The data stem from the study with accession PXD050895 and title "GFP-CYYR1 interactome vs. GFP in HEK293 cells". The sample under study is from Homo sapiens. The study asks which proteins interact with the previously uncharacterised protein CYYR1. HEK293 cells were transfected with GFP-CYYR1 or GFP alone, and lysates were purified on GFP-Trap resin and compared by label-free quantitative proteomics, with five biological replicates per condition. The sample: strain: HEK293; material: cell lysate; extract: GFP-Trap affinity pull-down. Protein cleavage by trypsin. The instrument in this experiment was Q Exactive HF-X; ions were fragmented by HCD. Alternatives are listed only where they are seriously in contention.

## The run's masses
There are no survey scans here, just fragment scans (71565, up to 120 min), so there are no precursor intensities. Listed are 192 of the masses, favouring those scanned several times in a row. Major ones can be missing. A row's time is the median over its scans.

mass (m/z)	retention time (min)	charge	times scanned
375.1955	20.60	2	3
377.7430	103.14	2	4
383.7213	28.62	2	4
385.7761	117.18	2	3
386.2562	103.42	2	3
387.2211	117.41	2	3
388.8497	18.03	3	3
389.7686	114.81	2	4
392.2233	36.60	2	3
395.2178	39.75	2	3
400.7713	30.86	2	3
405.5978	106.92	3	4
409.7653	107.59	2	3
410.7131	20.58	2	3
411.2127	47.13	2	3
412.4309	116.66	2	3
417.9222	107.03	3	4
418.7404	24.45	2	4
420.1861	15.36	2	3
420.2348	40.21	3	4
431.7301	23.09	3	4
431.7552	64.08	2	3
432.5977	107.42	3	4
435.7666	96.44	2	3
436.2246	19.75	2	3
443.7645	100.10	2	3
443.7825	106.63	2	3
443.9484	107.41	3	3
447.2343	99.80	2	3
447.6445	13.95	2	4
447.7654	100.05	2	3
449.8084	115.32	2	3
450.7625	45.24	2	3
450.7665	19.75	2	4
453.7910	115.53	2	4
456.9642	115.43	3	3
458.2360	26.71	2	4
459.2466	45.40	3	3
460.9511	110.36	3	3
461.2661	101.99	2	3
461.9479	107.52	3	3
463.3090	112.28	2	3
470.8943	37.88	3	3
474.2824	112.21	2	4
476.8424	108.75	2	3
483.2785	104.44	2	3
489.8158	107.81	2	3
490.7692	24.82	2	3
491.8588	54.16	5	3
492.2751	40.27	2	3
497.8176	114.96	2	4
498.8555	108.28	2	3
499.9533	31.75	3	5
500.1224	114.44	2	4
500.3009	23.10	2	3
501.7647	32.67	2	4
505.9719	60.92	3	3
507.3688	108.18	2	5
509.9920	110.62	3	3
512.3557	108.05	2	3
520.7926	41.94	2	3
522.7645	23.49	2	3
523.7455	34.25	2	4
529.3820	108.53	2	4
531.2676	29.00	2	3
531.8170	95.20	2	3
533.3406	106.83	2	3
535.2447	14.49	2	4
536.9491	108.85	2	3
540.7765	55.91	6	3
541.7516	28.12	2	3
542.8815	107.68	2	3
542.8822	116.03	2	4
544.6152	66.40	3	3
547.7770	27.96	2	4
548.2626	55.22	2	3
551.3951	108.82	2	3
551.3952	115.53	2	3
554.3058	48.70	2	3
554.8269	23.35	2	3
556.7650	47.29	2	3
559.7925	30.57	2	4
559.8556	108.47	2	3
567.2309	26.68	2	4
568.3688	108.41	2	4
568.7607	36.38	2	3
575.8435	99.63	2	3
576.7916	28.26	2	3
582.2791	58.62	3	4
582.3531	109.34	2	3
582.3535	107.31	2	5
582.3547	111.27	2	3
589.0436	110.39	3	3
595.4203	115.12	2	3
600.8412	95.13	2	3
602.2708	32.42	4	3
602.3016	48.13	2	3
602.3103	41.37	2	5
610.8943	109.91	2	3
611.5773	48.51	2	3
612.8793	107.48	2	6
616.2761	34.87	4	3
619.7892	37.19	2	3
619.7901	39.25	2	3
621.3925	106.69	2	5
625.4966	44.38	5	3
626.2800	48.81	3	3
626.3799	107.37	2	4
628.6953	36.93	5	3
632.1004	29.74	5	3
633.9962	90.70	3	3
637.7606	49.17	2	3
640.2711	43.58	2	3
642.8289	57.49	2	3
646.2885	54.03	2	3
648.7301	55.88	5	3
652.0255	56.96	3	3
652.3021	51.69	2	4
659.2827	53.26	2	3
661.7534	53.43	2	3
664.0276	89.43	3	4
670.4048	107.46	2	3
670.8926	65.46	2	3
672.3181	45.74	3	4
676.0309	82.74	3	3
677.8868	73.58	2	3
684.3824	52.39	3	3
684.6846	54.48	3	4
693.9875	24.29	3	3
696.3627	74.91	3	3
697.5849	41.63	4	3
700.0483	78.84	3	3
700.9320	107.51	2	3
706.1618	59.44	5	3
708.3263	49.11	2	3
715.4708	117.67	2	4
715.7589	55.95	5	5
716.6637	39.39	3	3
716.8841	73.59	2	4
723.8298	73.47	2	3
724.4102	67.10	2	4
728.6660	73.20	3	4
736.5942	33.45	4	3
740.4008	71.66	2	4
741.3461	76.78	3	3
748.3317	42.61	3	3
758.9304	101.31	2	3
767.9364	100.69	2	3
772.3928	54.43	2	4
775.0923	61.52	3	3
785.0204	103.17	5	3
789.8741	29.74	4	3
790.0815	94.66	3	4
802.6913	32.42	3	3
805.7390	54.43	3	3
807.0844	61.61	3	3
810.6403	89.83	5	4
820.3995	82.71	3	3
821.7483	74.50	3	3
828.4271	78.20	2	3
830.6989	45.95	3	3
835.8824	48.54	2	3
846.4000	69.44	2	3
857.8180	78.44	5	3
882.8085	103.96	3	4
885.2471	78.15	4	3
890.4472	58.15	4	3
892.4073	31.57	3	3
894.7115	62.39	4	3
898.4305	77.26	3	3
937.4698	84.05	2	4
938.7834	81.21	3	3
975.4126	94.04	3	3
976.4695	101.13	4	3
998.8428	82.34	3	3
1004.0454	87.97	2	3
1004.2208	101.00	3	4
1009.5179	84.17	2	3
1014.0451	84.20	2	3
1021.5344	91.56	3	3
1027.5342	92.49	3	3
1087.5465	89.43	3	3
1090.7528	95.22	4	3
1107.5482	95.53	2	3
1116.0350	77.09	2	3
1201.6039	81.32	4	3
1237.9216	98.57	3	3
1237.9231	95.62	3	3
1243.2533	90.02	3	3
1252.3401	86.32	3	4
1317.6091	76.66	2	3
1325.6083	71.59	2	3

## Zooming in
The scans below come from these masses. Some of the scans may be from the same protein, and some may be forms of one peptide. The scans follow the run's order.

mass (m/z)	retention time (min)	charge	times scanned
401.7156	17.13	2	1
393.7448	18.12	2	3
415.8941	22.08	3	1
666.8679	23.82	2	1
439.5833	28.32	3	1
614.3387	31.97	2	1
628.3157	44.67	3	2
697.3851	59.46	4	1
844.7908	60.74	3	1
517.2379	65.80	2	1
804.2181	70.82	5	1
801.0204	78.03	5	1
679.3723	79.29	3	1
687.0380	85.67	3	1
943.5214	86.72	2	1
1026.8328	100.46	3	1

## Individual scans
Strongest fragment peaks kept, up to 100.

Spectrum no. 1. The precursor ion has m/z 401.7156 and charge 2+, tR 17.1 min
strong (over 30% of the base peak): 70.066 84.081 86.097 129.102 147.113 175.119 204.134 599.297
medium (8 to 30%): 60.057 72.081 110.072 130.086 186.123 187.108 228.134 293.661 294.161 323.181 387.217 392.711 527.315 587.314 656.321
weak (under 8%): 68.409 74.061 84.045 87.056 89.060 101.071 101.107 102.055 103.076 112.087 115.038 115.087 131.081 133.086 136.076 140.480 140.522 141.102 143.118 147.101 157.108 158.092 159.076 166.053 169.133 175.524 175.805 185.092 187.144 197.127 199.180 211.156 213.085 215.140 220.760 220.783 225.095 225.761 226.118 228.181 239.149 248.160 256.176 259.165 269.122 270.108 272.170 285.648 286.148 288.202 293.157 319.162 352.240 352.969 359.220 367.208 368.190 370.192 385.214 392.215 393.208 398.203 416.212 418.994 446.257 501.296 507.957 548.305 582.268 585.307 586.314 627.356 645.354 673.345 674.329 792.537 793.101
First choice: RVMPDGK [confident]
Protein: Phenylalanine--tRNA ligase beta subunit (FARSB, Q9NSD9)
Ion assignments: 70.066 immonium P; 72.081 immonium V; 84.081 immonium K-NH3; 101.107 immonium K; 112.087 immonium R-NH3; 129.102 y_1-H2O; 130.086 y_1-NH3; 147.113 y_1; 186.123 y_2-H2O; 187.108 y_2-NH3; 204.134 y_2; 228.181 a_2; 239.149 b_2-NH3; 256.176 b_2; 270.108 int PDG; 319.162 y_3; 359.220 a_3; 370.192 b_3-NH3; 387.217 b_3; 392.711 precursor-H2O++; 393.208 precursor-NH3++; 398.203 y_4-H2O; 416.212 y_4; 582.268 b_5-NH3; 599.297 b_5; 656.321 b_6

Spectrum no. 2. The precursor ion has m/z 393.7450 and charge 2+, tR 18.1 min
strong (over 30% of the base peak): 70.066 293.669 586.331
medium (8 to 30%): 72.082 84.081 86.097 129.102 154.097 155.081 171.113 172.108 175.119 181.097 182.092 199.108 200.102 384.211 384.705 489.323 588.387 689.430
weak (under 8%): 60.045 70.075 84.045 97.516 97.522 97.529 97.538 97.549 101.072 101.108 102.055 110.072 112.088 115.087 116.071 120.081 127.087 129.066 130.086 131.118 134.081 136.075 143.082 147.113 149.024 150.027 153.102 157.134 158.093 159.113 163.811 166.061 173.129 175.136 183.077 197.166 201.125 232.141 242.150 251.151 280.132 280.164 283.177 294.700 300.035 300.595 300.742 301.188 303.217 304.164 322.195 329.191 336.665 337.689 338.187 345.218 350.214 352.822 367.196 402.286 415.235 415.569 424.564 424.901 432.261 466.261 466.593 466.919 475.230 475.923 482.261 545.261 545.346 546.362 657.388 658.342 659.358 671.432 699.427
First choice: PTVSVKR [confident]
Protein: Phenylalanine--tRNA ligase beta subunit (FARSB, Q9NSD9)
Ion assignments: 60.045 immonium S; 70.066 immonium P; 72.082 immonium V; 84.081 immonium K-NH3; 101.108 immonium K; 112.088 immonium R-NH3; 158.093 y_1-NH3; 171.113 a_2; 175.119 y_1; 181.097 b_2-H2O; 199.108 b_2; 280.164 b_3-H2O; 294.700 y_5++; 303.217 y_2; 345.218 y_6++; 367.196 b_4-H2O; 402.286 y_3; 466.261 b_5-H2O; 489.323 y_4; 588.387 y_5; 671.432 y_6-H2O; 689.430 y_6

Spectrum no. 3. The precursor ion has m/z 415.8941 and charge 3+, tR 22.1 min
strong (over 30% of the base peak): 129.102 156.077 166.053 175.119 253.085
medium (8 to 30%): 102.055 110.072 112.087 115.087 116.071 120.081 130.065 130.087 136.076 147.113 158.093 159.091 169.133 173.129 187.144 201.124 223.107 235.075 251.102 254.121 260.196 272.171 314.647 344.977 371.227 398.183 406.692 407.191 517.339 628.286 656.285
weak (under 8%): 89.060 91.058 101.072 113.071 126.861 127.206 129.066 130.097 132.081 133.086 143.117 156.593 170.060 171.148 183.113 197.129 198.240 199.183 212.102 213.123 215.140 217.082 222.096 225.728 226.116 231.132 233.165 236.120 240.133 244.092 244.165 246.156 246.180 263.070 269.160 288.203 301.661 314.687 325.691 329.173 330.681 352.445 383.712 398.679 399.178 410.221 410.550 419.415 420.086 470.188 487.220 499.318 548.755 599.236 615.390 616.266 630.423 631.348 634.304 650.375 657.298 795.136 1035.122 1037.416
First choice: KDENEIEKLK [probable]
Protein: Structural maintenance of chromosomes protein 1A (SMC1A, Q14683)
Ion assignments: 102.055 immonium E; 129.102 y_1-H2O; 130.087 y_1-NH3; 147.113 y_1; 226.116 b_2-H2O; 260.196 y_2; 371.227 y_6-H2O++; 410.221 precursor-NH3+++; 470.188 b_4-NH3; 487.220 b_4; 499.318 y_4-H2O; 517.339 y_4; 599.236 b_5-NH3; 616.266 b_5; 630.423 y_5

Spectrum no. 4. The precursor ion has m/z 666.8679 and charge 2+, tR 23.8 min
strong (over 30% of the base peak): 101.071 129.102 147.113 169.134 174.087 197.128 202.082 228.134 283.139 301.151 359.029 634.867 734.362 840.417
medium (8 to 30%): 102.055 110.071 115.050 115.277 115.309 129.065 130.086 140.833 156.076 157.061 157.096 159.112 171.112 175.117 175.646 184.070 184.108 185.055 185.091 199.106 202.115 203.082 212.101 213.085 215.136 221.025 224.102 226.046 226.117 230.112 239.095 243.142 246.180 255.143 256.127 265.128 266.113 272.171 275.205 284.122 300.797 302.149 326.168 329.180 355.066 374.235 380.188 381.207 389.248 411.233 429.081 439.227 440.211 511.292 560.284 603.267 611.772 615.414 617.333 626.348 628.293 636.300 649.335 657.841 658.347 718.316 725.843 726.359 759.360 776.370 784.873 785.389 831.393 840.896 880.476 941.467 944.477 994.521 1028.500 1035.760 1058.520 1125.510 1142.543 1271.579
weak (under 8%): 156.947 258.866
First choice: EM[+15.9949]VRADLINKK [probable]
Protein: Phenylalanine--tRNA ligase beta subunit (FARSB, Q9NSD9)
Ion assignments: 102.055 a_1; 129.102 y_1-H2O; 130.086 y_1-NH3; 147.113 y_1; 213.085 b_2-CH4SO; 275.205 y_2; 302.149 b_5++; 389.248 y_3; 615.414 y_5; 634.867 precursor-CH4SO++; 658.347 precursor-NH3++; 718.316 b_6; 831.393 b_7; 880.476 b_8-CH4SO; 944.477 b_8; 994.521 b_9-CH4SO; 1058.520 b_9
Likely co-fragmented peptide: NSVQTPVENSTNSQHQVK, charge 3, m/z 666.33; its peaks: 202.082 b_2; 246.180 y_2; 301.151 b_3; 374.235 y_3; 511.292 y_4; 941.467 y_8; 1028.500 y_9; 1142.543 y_10; 1271.579 b_12

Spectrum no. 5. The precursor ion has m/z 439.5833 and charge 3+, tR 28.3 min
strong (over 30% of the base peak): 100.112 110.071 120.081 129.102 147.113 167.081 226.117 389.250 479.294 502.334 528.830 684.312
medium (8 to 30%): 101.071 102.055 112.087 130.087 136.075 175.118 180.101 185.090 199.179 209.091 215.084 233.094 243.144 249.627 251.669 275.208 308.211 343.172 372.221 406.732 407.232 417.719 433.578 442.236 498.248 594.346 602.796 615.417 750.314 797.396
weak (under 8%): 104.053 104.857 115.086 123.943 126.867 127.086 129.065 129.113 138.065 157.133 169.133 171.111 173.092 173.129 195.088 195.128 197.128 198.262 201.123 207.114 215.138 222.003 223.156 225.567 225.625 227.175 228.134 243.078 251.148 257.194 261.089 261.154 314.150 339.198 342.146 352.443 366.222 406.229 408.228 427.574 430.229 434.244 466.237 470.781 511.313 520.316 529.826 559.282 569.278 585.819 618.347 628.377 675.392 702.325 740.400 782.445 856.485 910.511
Compared with scan 4, the neutral mass is about 15.99 Da lighter. Recurring here: scan 4's y_1, y_2, y_3 and y_5. Shifted by that mass: that scan's b_6 to 702.325.
First choice: EMVRADLINKK [confident]
Protein: Phenylalanine--tRNA ligase beta subunit (FARSB, Q9NSD9)
Ion assignments: 102.055 a_1; 104.053 immonium M; 112.087 immonium R-NH3; 129.102 y_1-H2O; 129.113 immonium R; 130.087 y_1-NH3; 147.113 y_1; 195.128 y_3++; 199.179 int LI-CO; 227.175 int LI; 228.134 int IN; 233.094 a_2; 243.078 b_2-H2O; 243.144 int NK; 249.627 b_4-H2O++; 251.669 y_4++; 257.194 y_2-H2O; 261.089 b_2; 275.208 y_2; 308.211 y_5++; 342.146 b_3-H2O; 343.172 int RAD; 372.221 y_3-NH3; 389.250 y_3; 433.578 precursor-H2O+++; 470.781 y_8-NH3++; 479.294 y_8++; 498.248 b_4-H2O; 502.334 y_4; 520.316 y_9-NH3++; 528.830 y_9++; 569.278 b_5-H2O; 585.819 b_10++; 594.346 y_10++; 615.417 y_5; 684.312 b_6-H2O; 702.325 b_6; 797.396 b_7-H2O

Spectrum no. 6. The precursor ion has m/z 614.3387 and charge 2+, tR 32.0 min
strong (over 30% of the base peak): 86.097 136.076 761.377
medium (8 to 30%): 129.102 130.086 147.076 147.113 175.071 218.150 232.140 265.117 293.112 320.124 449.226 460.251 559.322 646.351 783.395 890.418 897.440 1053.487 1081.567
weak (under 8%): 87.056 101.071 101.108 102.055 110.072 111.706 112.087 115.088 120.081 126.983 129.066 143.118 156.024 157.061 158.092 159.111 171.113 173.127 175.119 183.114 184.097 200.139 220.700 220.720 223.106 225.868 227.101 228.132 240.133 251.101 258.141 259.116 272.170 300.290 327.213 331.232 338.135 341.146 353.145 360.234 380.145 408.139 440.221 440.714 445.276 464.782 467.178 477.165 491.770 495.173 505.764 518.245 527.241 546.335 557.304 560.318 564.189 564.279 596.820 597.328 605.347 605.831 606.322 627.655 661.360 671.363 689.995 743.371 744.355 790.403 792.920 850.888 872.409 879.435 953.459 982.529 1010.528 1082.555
First choice: GIRETPENLAK [confident]
Protein: Phenylalanine--tRNA ligase beta subunit (FARSB, Q9NSD9)
Ion assignments: 86.097 immonium L/I; 87.056 immonium N; 101.108 immonium K; 102.055 immonium E; 112.087 immonium R-NH3; 129.102 y_1-H2O; 130.086 y_1-NH3; 143.118 a_2; 147.113 y_1; 171.113 b_2; 200.139 y_2-H2O; 218.150 y_2; 327.213 b_3; 331.232 y_3; 341.146 int PEN; 440.221 b_8-H2O++; 440.714 b_8-NH3++; 445.276 y_4; 449.226 b_8++; 505.764 b_9++; 557.304 b_5; 605.831 precursor-NH3++; 671.363 y_6; 783.395 b_7; 879.435 b_8-H2O; 897.440 b_8; 982.529 a_9; 1010.528 b_9; 1081.567 b_10

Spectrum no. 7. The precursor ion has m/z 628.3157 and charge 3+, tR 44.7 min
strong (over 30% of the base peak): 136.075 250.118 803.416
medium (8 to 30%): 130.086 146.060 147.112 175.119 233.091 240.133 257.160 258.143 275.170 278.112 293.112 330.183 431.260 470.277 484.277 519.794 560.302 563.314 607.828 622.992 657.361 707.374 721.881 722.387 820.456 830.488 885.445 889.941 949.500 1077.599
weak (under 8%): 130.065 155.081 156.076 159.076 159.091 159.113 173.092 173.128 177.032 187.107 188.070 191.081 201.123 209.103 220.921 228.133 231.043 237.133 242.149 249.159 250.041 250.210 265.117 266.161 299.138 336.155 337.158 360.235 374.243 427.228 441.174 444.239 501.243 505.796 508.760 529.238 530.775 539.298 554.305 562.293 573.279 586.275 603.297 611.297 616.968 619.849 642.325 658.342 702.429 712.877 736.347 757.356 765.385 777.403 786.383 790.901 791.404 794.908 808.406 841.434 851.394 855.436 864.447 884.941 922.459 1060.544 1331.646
First choice: NYYEVHKELFEGVQK [confident]
Protein: Protein regulator of cytokinesis 1 (PRC1, O43663)
Ion assignments: 130.086 y_1-NH3; 136.075 immonium Y; 147.112 y_1; 228.133 int VQ; 237.133 int VH; 250.118 a_2; 257.160 y_2-H2O; 258.143 y_2-NH3; 265.117 int YE-CO; 266.161 int HK; 275.170 y_2; 278.112 b_2; 293.112 int YE; 374.243 y_3; 431.260 y_4; 441.174 b_3; 529.238 int YEVH; 539.298 y_9++; 560.302 y_5; 607.828 y_10++; 657.361 y_11++; 707.374 y_6; 712.877 y_12-H2O++; 721.881 y_12++; 722.387 y_12++ isotope; 794.908 y_13-NH3++; 803.416 y_13++; 820.456 y_7; 884.941 y_14++; 885.445 y_14++ isotope; 949.500 y_8; 1077.599 y_9

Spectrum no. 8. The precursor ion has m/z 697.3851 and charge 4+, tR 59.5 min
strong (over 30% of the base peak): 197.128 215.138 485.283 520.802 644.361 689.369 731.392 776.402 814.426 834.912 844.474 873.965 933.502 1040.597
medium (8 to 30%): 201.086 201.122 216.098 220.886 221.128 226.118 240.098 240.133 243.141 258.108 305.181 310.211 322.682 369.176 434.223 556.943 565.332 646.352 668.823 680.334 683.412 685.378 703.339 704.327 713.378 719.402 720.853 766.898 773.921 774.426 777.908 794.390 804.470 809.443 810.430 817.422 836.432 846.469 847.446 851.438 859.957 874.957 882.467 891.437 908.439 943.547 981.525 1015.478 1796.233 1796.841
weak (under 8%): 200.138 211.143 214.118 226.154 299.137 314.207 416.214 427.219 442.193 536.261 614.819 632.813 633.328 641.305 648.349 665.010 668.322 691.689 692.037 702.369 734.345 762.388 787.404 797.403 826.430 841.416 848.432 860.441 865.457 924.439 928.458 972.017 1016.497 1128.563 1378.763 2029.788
First choice: TLVNKEEPPKELPAAEPVLSPLEGTK [confident]
Protein: Polymerase delta-interacting protein 3 (POLDIP3, Q9BY77)
Ion assignments: 197.128 b_2-H2O; 201.086 int AE; 201.122 int LS; 211.143 int LP; 214.118 int VN; 215.138 b_2; 226.154 int PK; 240.133 int PAA; 305.181 y_3; 310.211 int PVL; 314.207 b_3; 322.682 y_6++; 369.176 int PAAE; 416.214 y_4-H2O; 427.219 int SPLE; 434.223 y_4; 520.802 y_10++; 565.332 int PPKEL; 644.361 y_6; 648.349 b_18+++; 685.378 b_6; 713.378 y_7-H2O; 731.392 y_7; 773.921 b_14++; 774.426 b_14++ isotope; 797.403 b_7-NH3; 809.443 b_15++; 814.426 b_7; 844.474 y_8; 865.457 b_16-NH3++; 873.965 b_16++; 943.547 y_9; 972.017 b_18++; 1040.597 y_10; 1378.763 b_12

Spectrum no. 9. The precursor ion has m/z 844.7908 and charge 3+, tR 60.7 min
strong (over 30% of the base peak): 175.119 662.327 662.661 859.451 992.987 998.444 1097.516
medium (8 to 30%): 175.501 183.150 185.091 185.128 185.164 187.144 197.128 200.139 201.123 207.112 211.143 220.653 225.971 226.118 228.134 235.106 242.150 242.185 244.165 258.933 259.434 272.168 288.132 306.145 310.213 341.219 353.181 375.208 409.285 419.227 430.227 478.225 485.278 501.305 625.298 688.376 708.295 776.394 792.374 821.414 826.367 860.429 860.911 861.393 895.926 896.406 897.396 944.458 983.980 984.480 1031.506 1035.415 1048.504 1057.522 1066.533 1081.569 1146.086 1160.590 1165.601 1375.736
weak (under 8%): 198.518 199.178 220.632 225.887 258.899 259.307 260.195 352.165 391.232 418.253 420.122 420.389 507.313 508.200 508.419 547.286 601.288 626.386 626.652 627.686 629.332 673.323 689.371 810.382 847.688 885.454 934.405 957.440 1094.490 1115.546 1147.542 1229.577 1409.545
First choice: KIPVLVQSKDDVIVTASNFSSER [probable]
Protein: GTP-binding protein 1 (GTPBP1, O00178)
Ion assignments: 175.119 y_1; 211.143 b_4-NH3++; 242.185 b_2; 478.225 y_4; 625.298 y_5; 826.367 y_7; 897.396 y_8; 998.444 y_9; 1097.516 y_10; 1146.086 y_21++

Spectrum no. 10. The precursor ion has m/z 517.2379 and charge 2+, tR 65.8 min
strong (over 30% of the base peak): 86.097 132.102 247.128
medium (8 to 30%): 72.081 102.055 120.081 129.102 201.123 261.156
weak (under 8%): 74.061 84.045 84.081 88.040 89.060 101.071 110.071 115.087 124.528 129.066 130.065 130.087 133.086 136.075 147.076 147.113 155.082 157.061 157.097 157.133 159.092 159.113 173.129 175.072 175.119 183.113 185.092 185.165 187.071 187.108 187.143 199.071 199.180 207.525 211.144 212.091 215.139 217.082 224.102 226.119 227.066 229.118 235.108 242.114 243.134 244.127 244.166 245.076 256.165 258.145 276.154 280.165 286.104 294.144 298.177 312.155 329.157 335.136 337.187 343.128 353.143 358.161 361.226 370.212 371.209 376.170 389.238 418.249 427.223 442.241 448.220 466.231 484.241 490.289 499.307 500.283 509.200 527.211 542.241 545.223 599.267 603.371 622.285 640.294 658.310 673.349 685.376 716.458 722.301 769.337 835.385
First choice: SSEGPSLEDL [confident]
Protein: Centromere protein M (CENPM, Q9NSP4)
Ion assignments: 84.045 immonium E-H2O; 86.097 immonium L/I; 88.040 immonium D; 102.055 immonium E; 132.102 y_1; 147.076 a_2; 157.061 b_2-H2O; 175.072 b_2; 224.102 int GPS-H2O; 229.118 y_2-H2O; 242.114 int GPS; 247.128 y_2; 280.165 int PSL-H2O; 286.104 b_3-H2O; 298.177 int PSL; 343.128 b_4-H2O; 358.161 y_3-H2O; 376.170 y_3; 427.223 int PSLE; 527.211 b_6-H2O; 545.223 b_6; 640.294 b_7-H2O; 658.310 b_7; 673.349 y_6; 769.337 b_8-H2O

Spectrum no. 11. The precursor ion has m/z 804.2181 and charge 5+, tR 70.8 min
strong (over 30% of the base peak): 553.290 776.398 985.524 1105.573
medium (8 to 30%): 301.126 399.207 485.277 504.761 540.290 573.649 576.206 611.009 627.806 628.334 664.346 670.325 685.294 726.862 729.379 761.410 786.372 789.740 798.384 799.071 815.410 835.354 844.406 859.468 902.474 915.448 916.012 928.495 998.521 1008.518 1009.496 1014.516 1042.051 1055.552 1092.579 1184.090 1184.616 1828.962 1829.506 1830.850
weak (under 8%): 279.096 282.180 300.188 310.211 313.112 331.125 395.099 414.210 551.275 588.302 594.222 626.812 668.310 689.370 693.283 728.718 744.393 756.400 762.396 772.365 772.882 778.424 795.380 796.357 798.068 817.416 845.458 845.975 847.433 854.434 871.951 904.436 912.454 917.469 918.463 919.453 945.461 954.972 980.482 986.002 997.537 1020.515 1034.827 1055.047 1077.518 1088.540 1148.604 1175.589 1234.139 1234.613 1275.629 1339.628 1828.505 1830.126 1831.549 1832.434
First choice: HYLHIIENKPLYPVIYDSNGVVLSM[+15.9949]PPIINGDHSR [confident]
Protein: Phenylalanine--tRNA ligase beta subunit (FARSB, Q9NSD9)
Ion assignments: 279.096 int YD; 282.180 int VLS-H2O; 300.188 int VLS; 301.126 b_2; 310.211 int PVI; 399.207 y_3; 414.210 b_3; 504.761 y_9++; 540.290 b_13+++; 551.275 b_4; 553.290 y_10++; 588.302 int PVIYD; 611.009 b_15+++; 626.812 y_11++; 664.346 b_5; 670.325 y_12++; 685.294 y_6; 726.862 y_13++; 744.393 y_14-CH4SO++; 761.410 b_12++; 776.398 y_14++; 789.740 b_20+++; 798.384 y_7; 817.416 y_15-NH3++; 854.434 y_16++; 859.468 b_14++; 902.474 y_17-H2O++; 916.012 b_15++; 954.972 y_18++; 997.537 b_16++; 1008.518 y_9; 1020.515 b_8; 1055.047 b_17++; 1055.552 b_17++ isotope; 1088.540 y_10-NH3; 1105.573 y_10; 1148.604 b_9; 1175.589 b_20-NH3++; 1184.090 b_20++; 1234.613 y_11-H2O; 1275.629 y_12-CH4SO; 1339.628 y_12

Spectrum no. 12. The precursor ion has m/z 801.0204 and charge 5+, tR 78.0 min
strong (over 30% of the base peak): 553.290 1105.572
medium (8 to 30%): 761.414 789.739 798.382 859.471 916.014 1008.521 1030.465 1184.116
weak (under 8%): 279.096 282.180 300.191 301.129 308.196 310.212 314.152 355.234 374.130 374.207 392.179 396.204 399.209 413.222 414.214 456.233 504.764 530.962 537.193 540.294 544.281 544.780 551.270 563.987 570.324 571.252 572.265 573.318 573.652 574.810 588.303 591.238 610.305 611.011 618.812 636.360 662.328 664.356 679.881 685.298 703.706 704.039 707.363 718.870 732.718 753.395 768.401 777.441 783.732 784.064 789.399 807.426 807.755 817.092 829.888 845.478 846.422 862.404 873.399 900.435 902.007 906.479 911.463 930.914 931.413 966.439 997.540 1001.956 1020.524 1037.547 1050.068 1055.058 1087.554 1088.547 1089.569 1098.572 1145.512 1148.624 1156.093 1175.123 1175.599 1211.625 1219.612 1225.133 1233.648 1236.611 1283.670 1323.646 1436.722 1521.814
Relative to scan 11, the neutral mass is about 15.99 Da lighter. The peaks in common include scan 11's b_20+++, y_3, y_6, y_7, y_9, y_9++, y_10 and y_10++. Shifted by that mass, divided by the ion's charge: that scan's y_11++ to 618.812, y_12 to 1323.646, y_12++ to 662.328, y_13++ to 718.870, y_14++ to 768.401.
First choice: HYLHIIENKPLYPVIYDSNGVVLSMPPIINGDHSR [confident]
Protein: Phenylalanine--tRNA ligase beta subunit (FARSB, Q9NSD9)
Ion assignments: 279.096 int YD; 282.180 int VLS-H2O; 300.191 int VLS; 301.129 b_2; 308.196 int PPI; 310.212 int PVI; 374.130 int DSNG; 374.207 int PLY; 392.179 int IYD; 396.204 b_3-H2O; 399.209 y_3; 414.214 b_3; 456.233 y_8++; 504.764 y_9++; 540.294 b_13+++; 544.281 y_10-H2O++; 544.780 y_10-NH3++; 551.270 b_4; 553.290 y_10++; 570.324 int PLYPV; 571.252 y_5; 573.318 b_14+++; 573.652 b_14+++ isotope; 574.810 b_9++; 588.303 int PVIYD; 611.011 b_15+++; 618.812 y_11++; 636.360 a_5; 662.328 y_12++; 664.356 b_5; 679.881 b_11++; 685.298 y_6; 703.706 b_17+++; 704.039 b_17+++ isotope; 718.870 y_13++; 732.718 b_18+++; 761.414 b_12++; 768.401 y_14++; 777.441 b_6; 789.739 b_20+++; 798.382 y_7; 859.471 b_14++; 906.479 b_7; 911.463 y_8; 916.014 b_15++; 997.540 b_16++; 1008.521 y_9; 1020.524 b_8; 1055.058 b_17++; 1087.554 y_10-H2O; 1088.547 y_10-NH3; 1089.569 b_18-H2O++; 1098.572 b_18++; 1105.572 y_10; 1148.624 b_9; 1175.599 b_20-NH3++; 1184.116 b_20++; 1225.133 b_21-NH3++; 1233.648 b_21++; 1236.611 y_11; 1323.646 y_12; 1436.722 y_13; 1521.814 b_12

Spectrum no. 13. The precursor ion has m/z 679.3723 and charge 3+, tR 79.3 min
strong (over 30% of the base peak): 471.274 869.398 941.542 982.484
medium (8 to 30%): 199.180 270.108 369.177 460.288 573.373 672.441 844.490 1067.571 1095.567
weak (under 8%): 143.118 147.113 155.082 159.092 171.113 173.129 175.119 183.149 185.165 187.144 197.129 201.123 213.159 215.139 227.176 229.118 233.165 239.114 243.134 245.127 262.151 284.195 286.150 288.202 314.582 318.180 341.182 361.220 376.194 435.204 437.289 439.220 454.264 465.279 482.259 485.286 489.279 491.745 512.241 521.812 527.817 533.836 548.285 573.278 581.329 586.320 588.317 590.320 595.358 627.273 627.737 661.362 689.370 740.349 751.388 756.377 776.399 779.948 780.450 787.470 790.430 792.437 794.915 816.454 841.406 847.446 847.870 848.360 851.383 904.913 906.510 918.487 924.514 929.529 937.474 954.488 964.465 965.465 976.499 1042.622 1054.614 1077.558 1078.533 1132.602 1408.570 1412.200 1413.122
First choice: ERPEDLELLPGDVLVVSR [confident]
Protein: Phosphatidylinositol 3-kinase regulatory subunit beta (PIK3R2, O00459)
Ion assignments: 155.082 int PG; 175.119 y_1; 185.165 int VL-CO; 199.180 int LL-CO; 201.123 int DL-CO; 213.159 int VL; 215.139 int LE-CO; 227.176 int LL; 229.118 int DL; 243.134 int LE; 245.127 y_2-NH3; 262.151 y_2; 270.108 int PGD; 286.150 b_2; 361.220 y_3; 369.177 int PGDV; 435.204 b_7++; 460.288 y_4; 471.274 y_9++; 482.259 int PGDVL; 491.745 b_8++; 512.241 b_4; 527.817 y_10++; 548.285 b_9++; 573.373 y_5; 581.329 int PGDVLV; 627.273 b_5; 672.441 y_6; 740.349 b_6; 787.470 y_7; 841.406 a_7; 844.490 y_8; 851.383 b_7-H2O; 869.398 b_7; 924.514 y_9-NH3; 941.542 y_9; 954.488 a_8; 964.465 b_8-H2O; 965.465 b_8-NH3; 982.484 b_8; 1067.571 a_9; 1077.558 b_9-H2O; 1078.533 b_9-NH3; 1095.567 b_9

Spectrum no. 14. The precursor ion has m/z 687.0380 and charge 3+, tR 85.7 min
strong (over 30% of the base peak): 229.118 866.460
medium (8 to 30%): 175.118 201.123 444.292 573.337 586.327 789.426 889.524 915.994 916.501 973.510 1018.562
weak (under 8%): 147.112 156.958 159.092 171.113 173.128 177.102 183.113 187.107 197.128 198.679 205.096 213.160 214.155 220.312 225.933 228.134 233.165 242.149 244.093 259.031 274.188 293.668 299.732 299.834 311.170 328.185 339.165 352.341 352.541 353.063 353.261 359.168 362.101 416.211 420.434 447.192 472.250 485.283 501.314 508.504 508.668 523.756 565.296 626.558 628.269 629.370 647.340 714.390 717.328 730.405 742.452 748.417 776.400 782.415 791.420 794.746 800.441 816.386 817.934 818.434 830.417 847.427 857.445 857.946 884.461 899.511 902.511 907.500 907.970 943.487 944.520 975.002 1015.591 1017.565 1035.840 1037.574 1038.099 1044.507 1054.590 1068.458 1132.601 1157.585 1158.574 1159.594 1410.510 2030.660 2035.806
First choice: IDVPANRYDLLCLEGLVR [confident]
Protein: Phenylalanine--tRNA ligase beta subunit (FARSB, Q9NSD9)
Ion assignments: 171.113 int GL; 175.118 y_1; 197.128 int VP; 201.123 a_2; 213.160 int LV; 229.118 b_2; 274.188 y_2; 328.185 b_3; 444.292 y_4; 573.337 y_5; 647.340 y_11++; 717.328 int PANRYD; 782.415 y_13++; 789.426 y_7; 817.934 y_14++; 818.434 y_14++ isotope; 857.946 y_15-NH3++; 866.460 y_15++; 884.461 b_16-H2O++; 902.511 y_8; 915.994 y_16++; 916.501 y_16++ isotope; 973.510 y_17++; 1015.591 y_9; 1044.507 b_9; 1157.585 b_10

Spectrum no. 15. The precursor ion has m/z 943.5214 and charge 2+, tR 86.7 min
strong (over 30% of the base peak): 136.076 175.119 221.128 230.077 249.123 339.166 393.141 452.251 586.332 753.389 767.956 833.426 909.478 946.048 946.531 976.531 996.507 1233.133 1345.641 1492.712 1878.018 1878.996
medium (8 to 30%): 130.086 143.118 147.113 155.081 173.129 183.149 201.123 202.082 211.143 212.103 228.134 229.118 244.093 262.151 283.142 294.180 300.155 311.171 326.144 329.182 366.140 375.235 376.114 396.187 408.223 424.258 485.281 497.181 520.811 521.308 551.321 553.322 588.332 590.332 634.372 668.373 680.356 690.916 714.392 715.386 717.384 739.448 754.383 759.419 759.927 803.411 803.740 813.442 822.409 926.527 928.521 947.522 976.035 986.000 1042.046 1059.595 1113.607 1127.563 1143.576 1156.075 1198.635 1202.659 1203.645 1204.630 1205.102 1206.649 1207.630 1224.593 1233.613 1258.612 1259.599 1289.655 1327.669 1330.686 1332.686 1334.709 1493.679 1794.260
First choice: SIGNLTQLQTLNVKDNK [possible]
Protein: E3 ubiquitin-protein ligase LRSAM1 (LRSAM1, Q6UWE0), if the peptide is right
Ion assignments: 130.086 y_1-NH3; 147.113 y_1; 173.129 a_2; 201.123 b_2; 485.281 b_5; 714.392 b_7; 717.384 y_6; 813.442 b_15++; 1059.595 y_9

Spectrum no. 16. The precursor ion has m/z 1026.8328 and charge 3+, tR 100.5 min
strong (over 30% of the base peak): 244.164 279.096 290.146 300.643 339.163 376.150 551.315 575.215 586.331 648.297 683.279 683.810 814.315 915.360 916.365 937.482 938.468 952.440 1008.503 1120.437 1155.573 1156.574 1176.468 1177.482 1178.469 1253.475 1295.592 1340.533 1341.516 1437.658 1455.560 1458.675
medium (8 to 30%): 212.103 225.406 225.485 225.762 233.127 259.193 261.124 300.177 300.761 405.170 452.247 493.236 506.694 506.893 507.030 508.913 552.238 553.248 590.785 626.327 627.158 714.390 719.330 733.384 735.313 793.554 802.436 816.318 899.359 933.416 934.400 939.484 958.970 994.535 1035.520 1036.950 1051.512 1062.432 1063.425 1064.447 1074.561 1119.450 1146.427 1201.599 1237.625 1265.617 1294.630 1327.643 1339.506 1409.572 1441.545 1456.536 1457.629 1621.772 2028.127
First choice: ADIIHACDIVEDAAIAYGYNNIQM[+15.9949]TLPK [probable]
Protein: Phenylalanine--tRNA ligase beta subunit (FARSB, Q9NSD9)
Ion assignments: 244.164 y_2; 590.785 b_11++; 648.297 b_12++; 683.810 b_13++; 719.330 b_14++; 733.384 y_6; 952.440 b_9; 1051.512 b_10; 1074.561 y_9; 1237.625 y_10; 1294.630 y_11; 1295.592 b_12; 1437.658 b_14; 1621.772 b_16

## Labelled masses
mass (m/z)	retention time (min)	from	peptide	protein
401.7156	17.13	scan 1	RVMPDGK	FARSB
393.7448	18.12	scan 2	PTVSVKR	FARSB
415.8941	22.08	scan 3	KDENEIEKLK	SMC1A
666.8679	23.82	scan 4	EM[+15.9949]VRADLINKK	FARSB
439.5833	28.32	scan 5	EMVRADLINKK	FARSB
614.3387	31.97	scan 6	GIRETPENLAK	FARSB
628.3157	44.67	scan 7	NYYEVHKELFEGVQK	PRC1
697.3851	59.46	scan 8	TLVNKEEPPKELPAAEPVLSPLEGTK	POLDIP3
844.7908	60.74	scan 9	KIPVLVQSKDDVIVTASNFSSER	GTPBP1
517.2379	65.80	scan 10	SSEGPSLEDL	CENPM
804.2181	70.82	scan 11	HYLHIIENKPLYPVIYDSNGVVLSM[+15.9949]PPIINGDHSR	FARSB
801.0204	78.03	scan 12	HYLHIIENKPLYPVIYDSNGVVLSMPPIINGDHSR	FARSB
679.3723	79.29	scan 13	ERPEDLELLPGDVLVVSR	PIK3R2
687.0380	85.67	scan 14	IDVPANRYDLLCLEGLVR	FARSB
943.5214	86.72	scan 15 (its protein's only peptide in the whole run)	SIGNLTQLQTLNVKDNK (uncertain)	LRSAM1, if the peptide is right (rests on one peptide)
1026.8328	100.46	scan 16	ADIIHACDIVEDAAIAYGYNNIQM[+15.9949]TLPK	FARSB

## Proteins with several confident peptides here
- Scans 1, 2, 4, 5, 6, 11, 12, 14 and 16: 7 peptides of Phenylalanine--tRNA ligase beta subunit (FARSB, Q9NSD9). These scans cover residues 2-8, 65-82, 98-104, 209-243, 307-317, 319-329 and 356-383 of its 589 residues.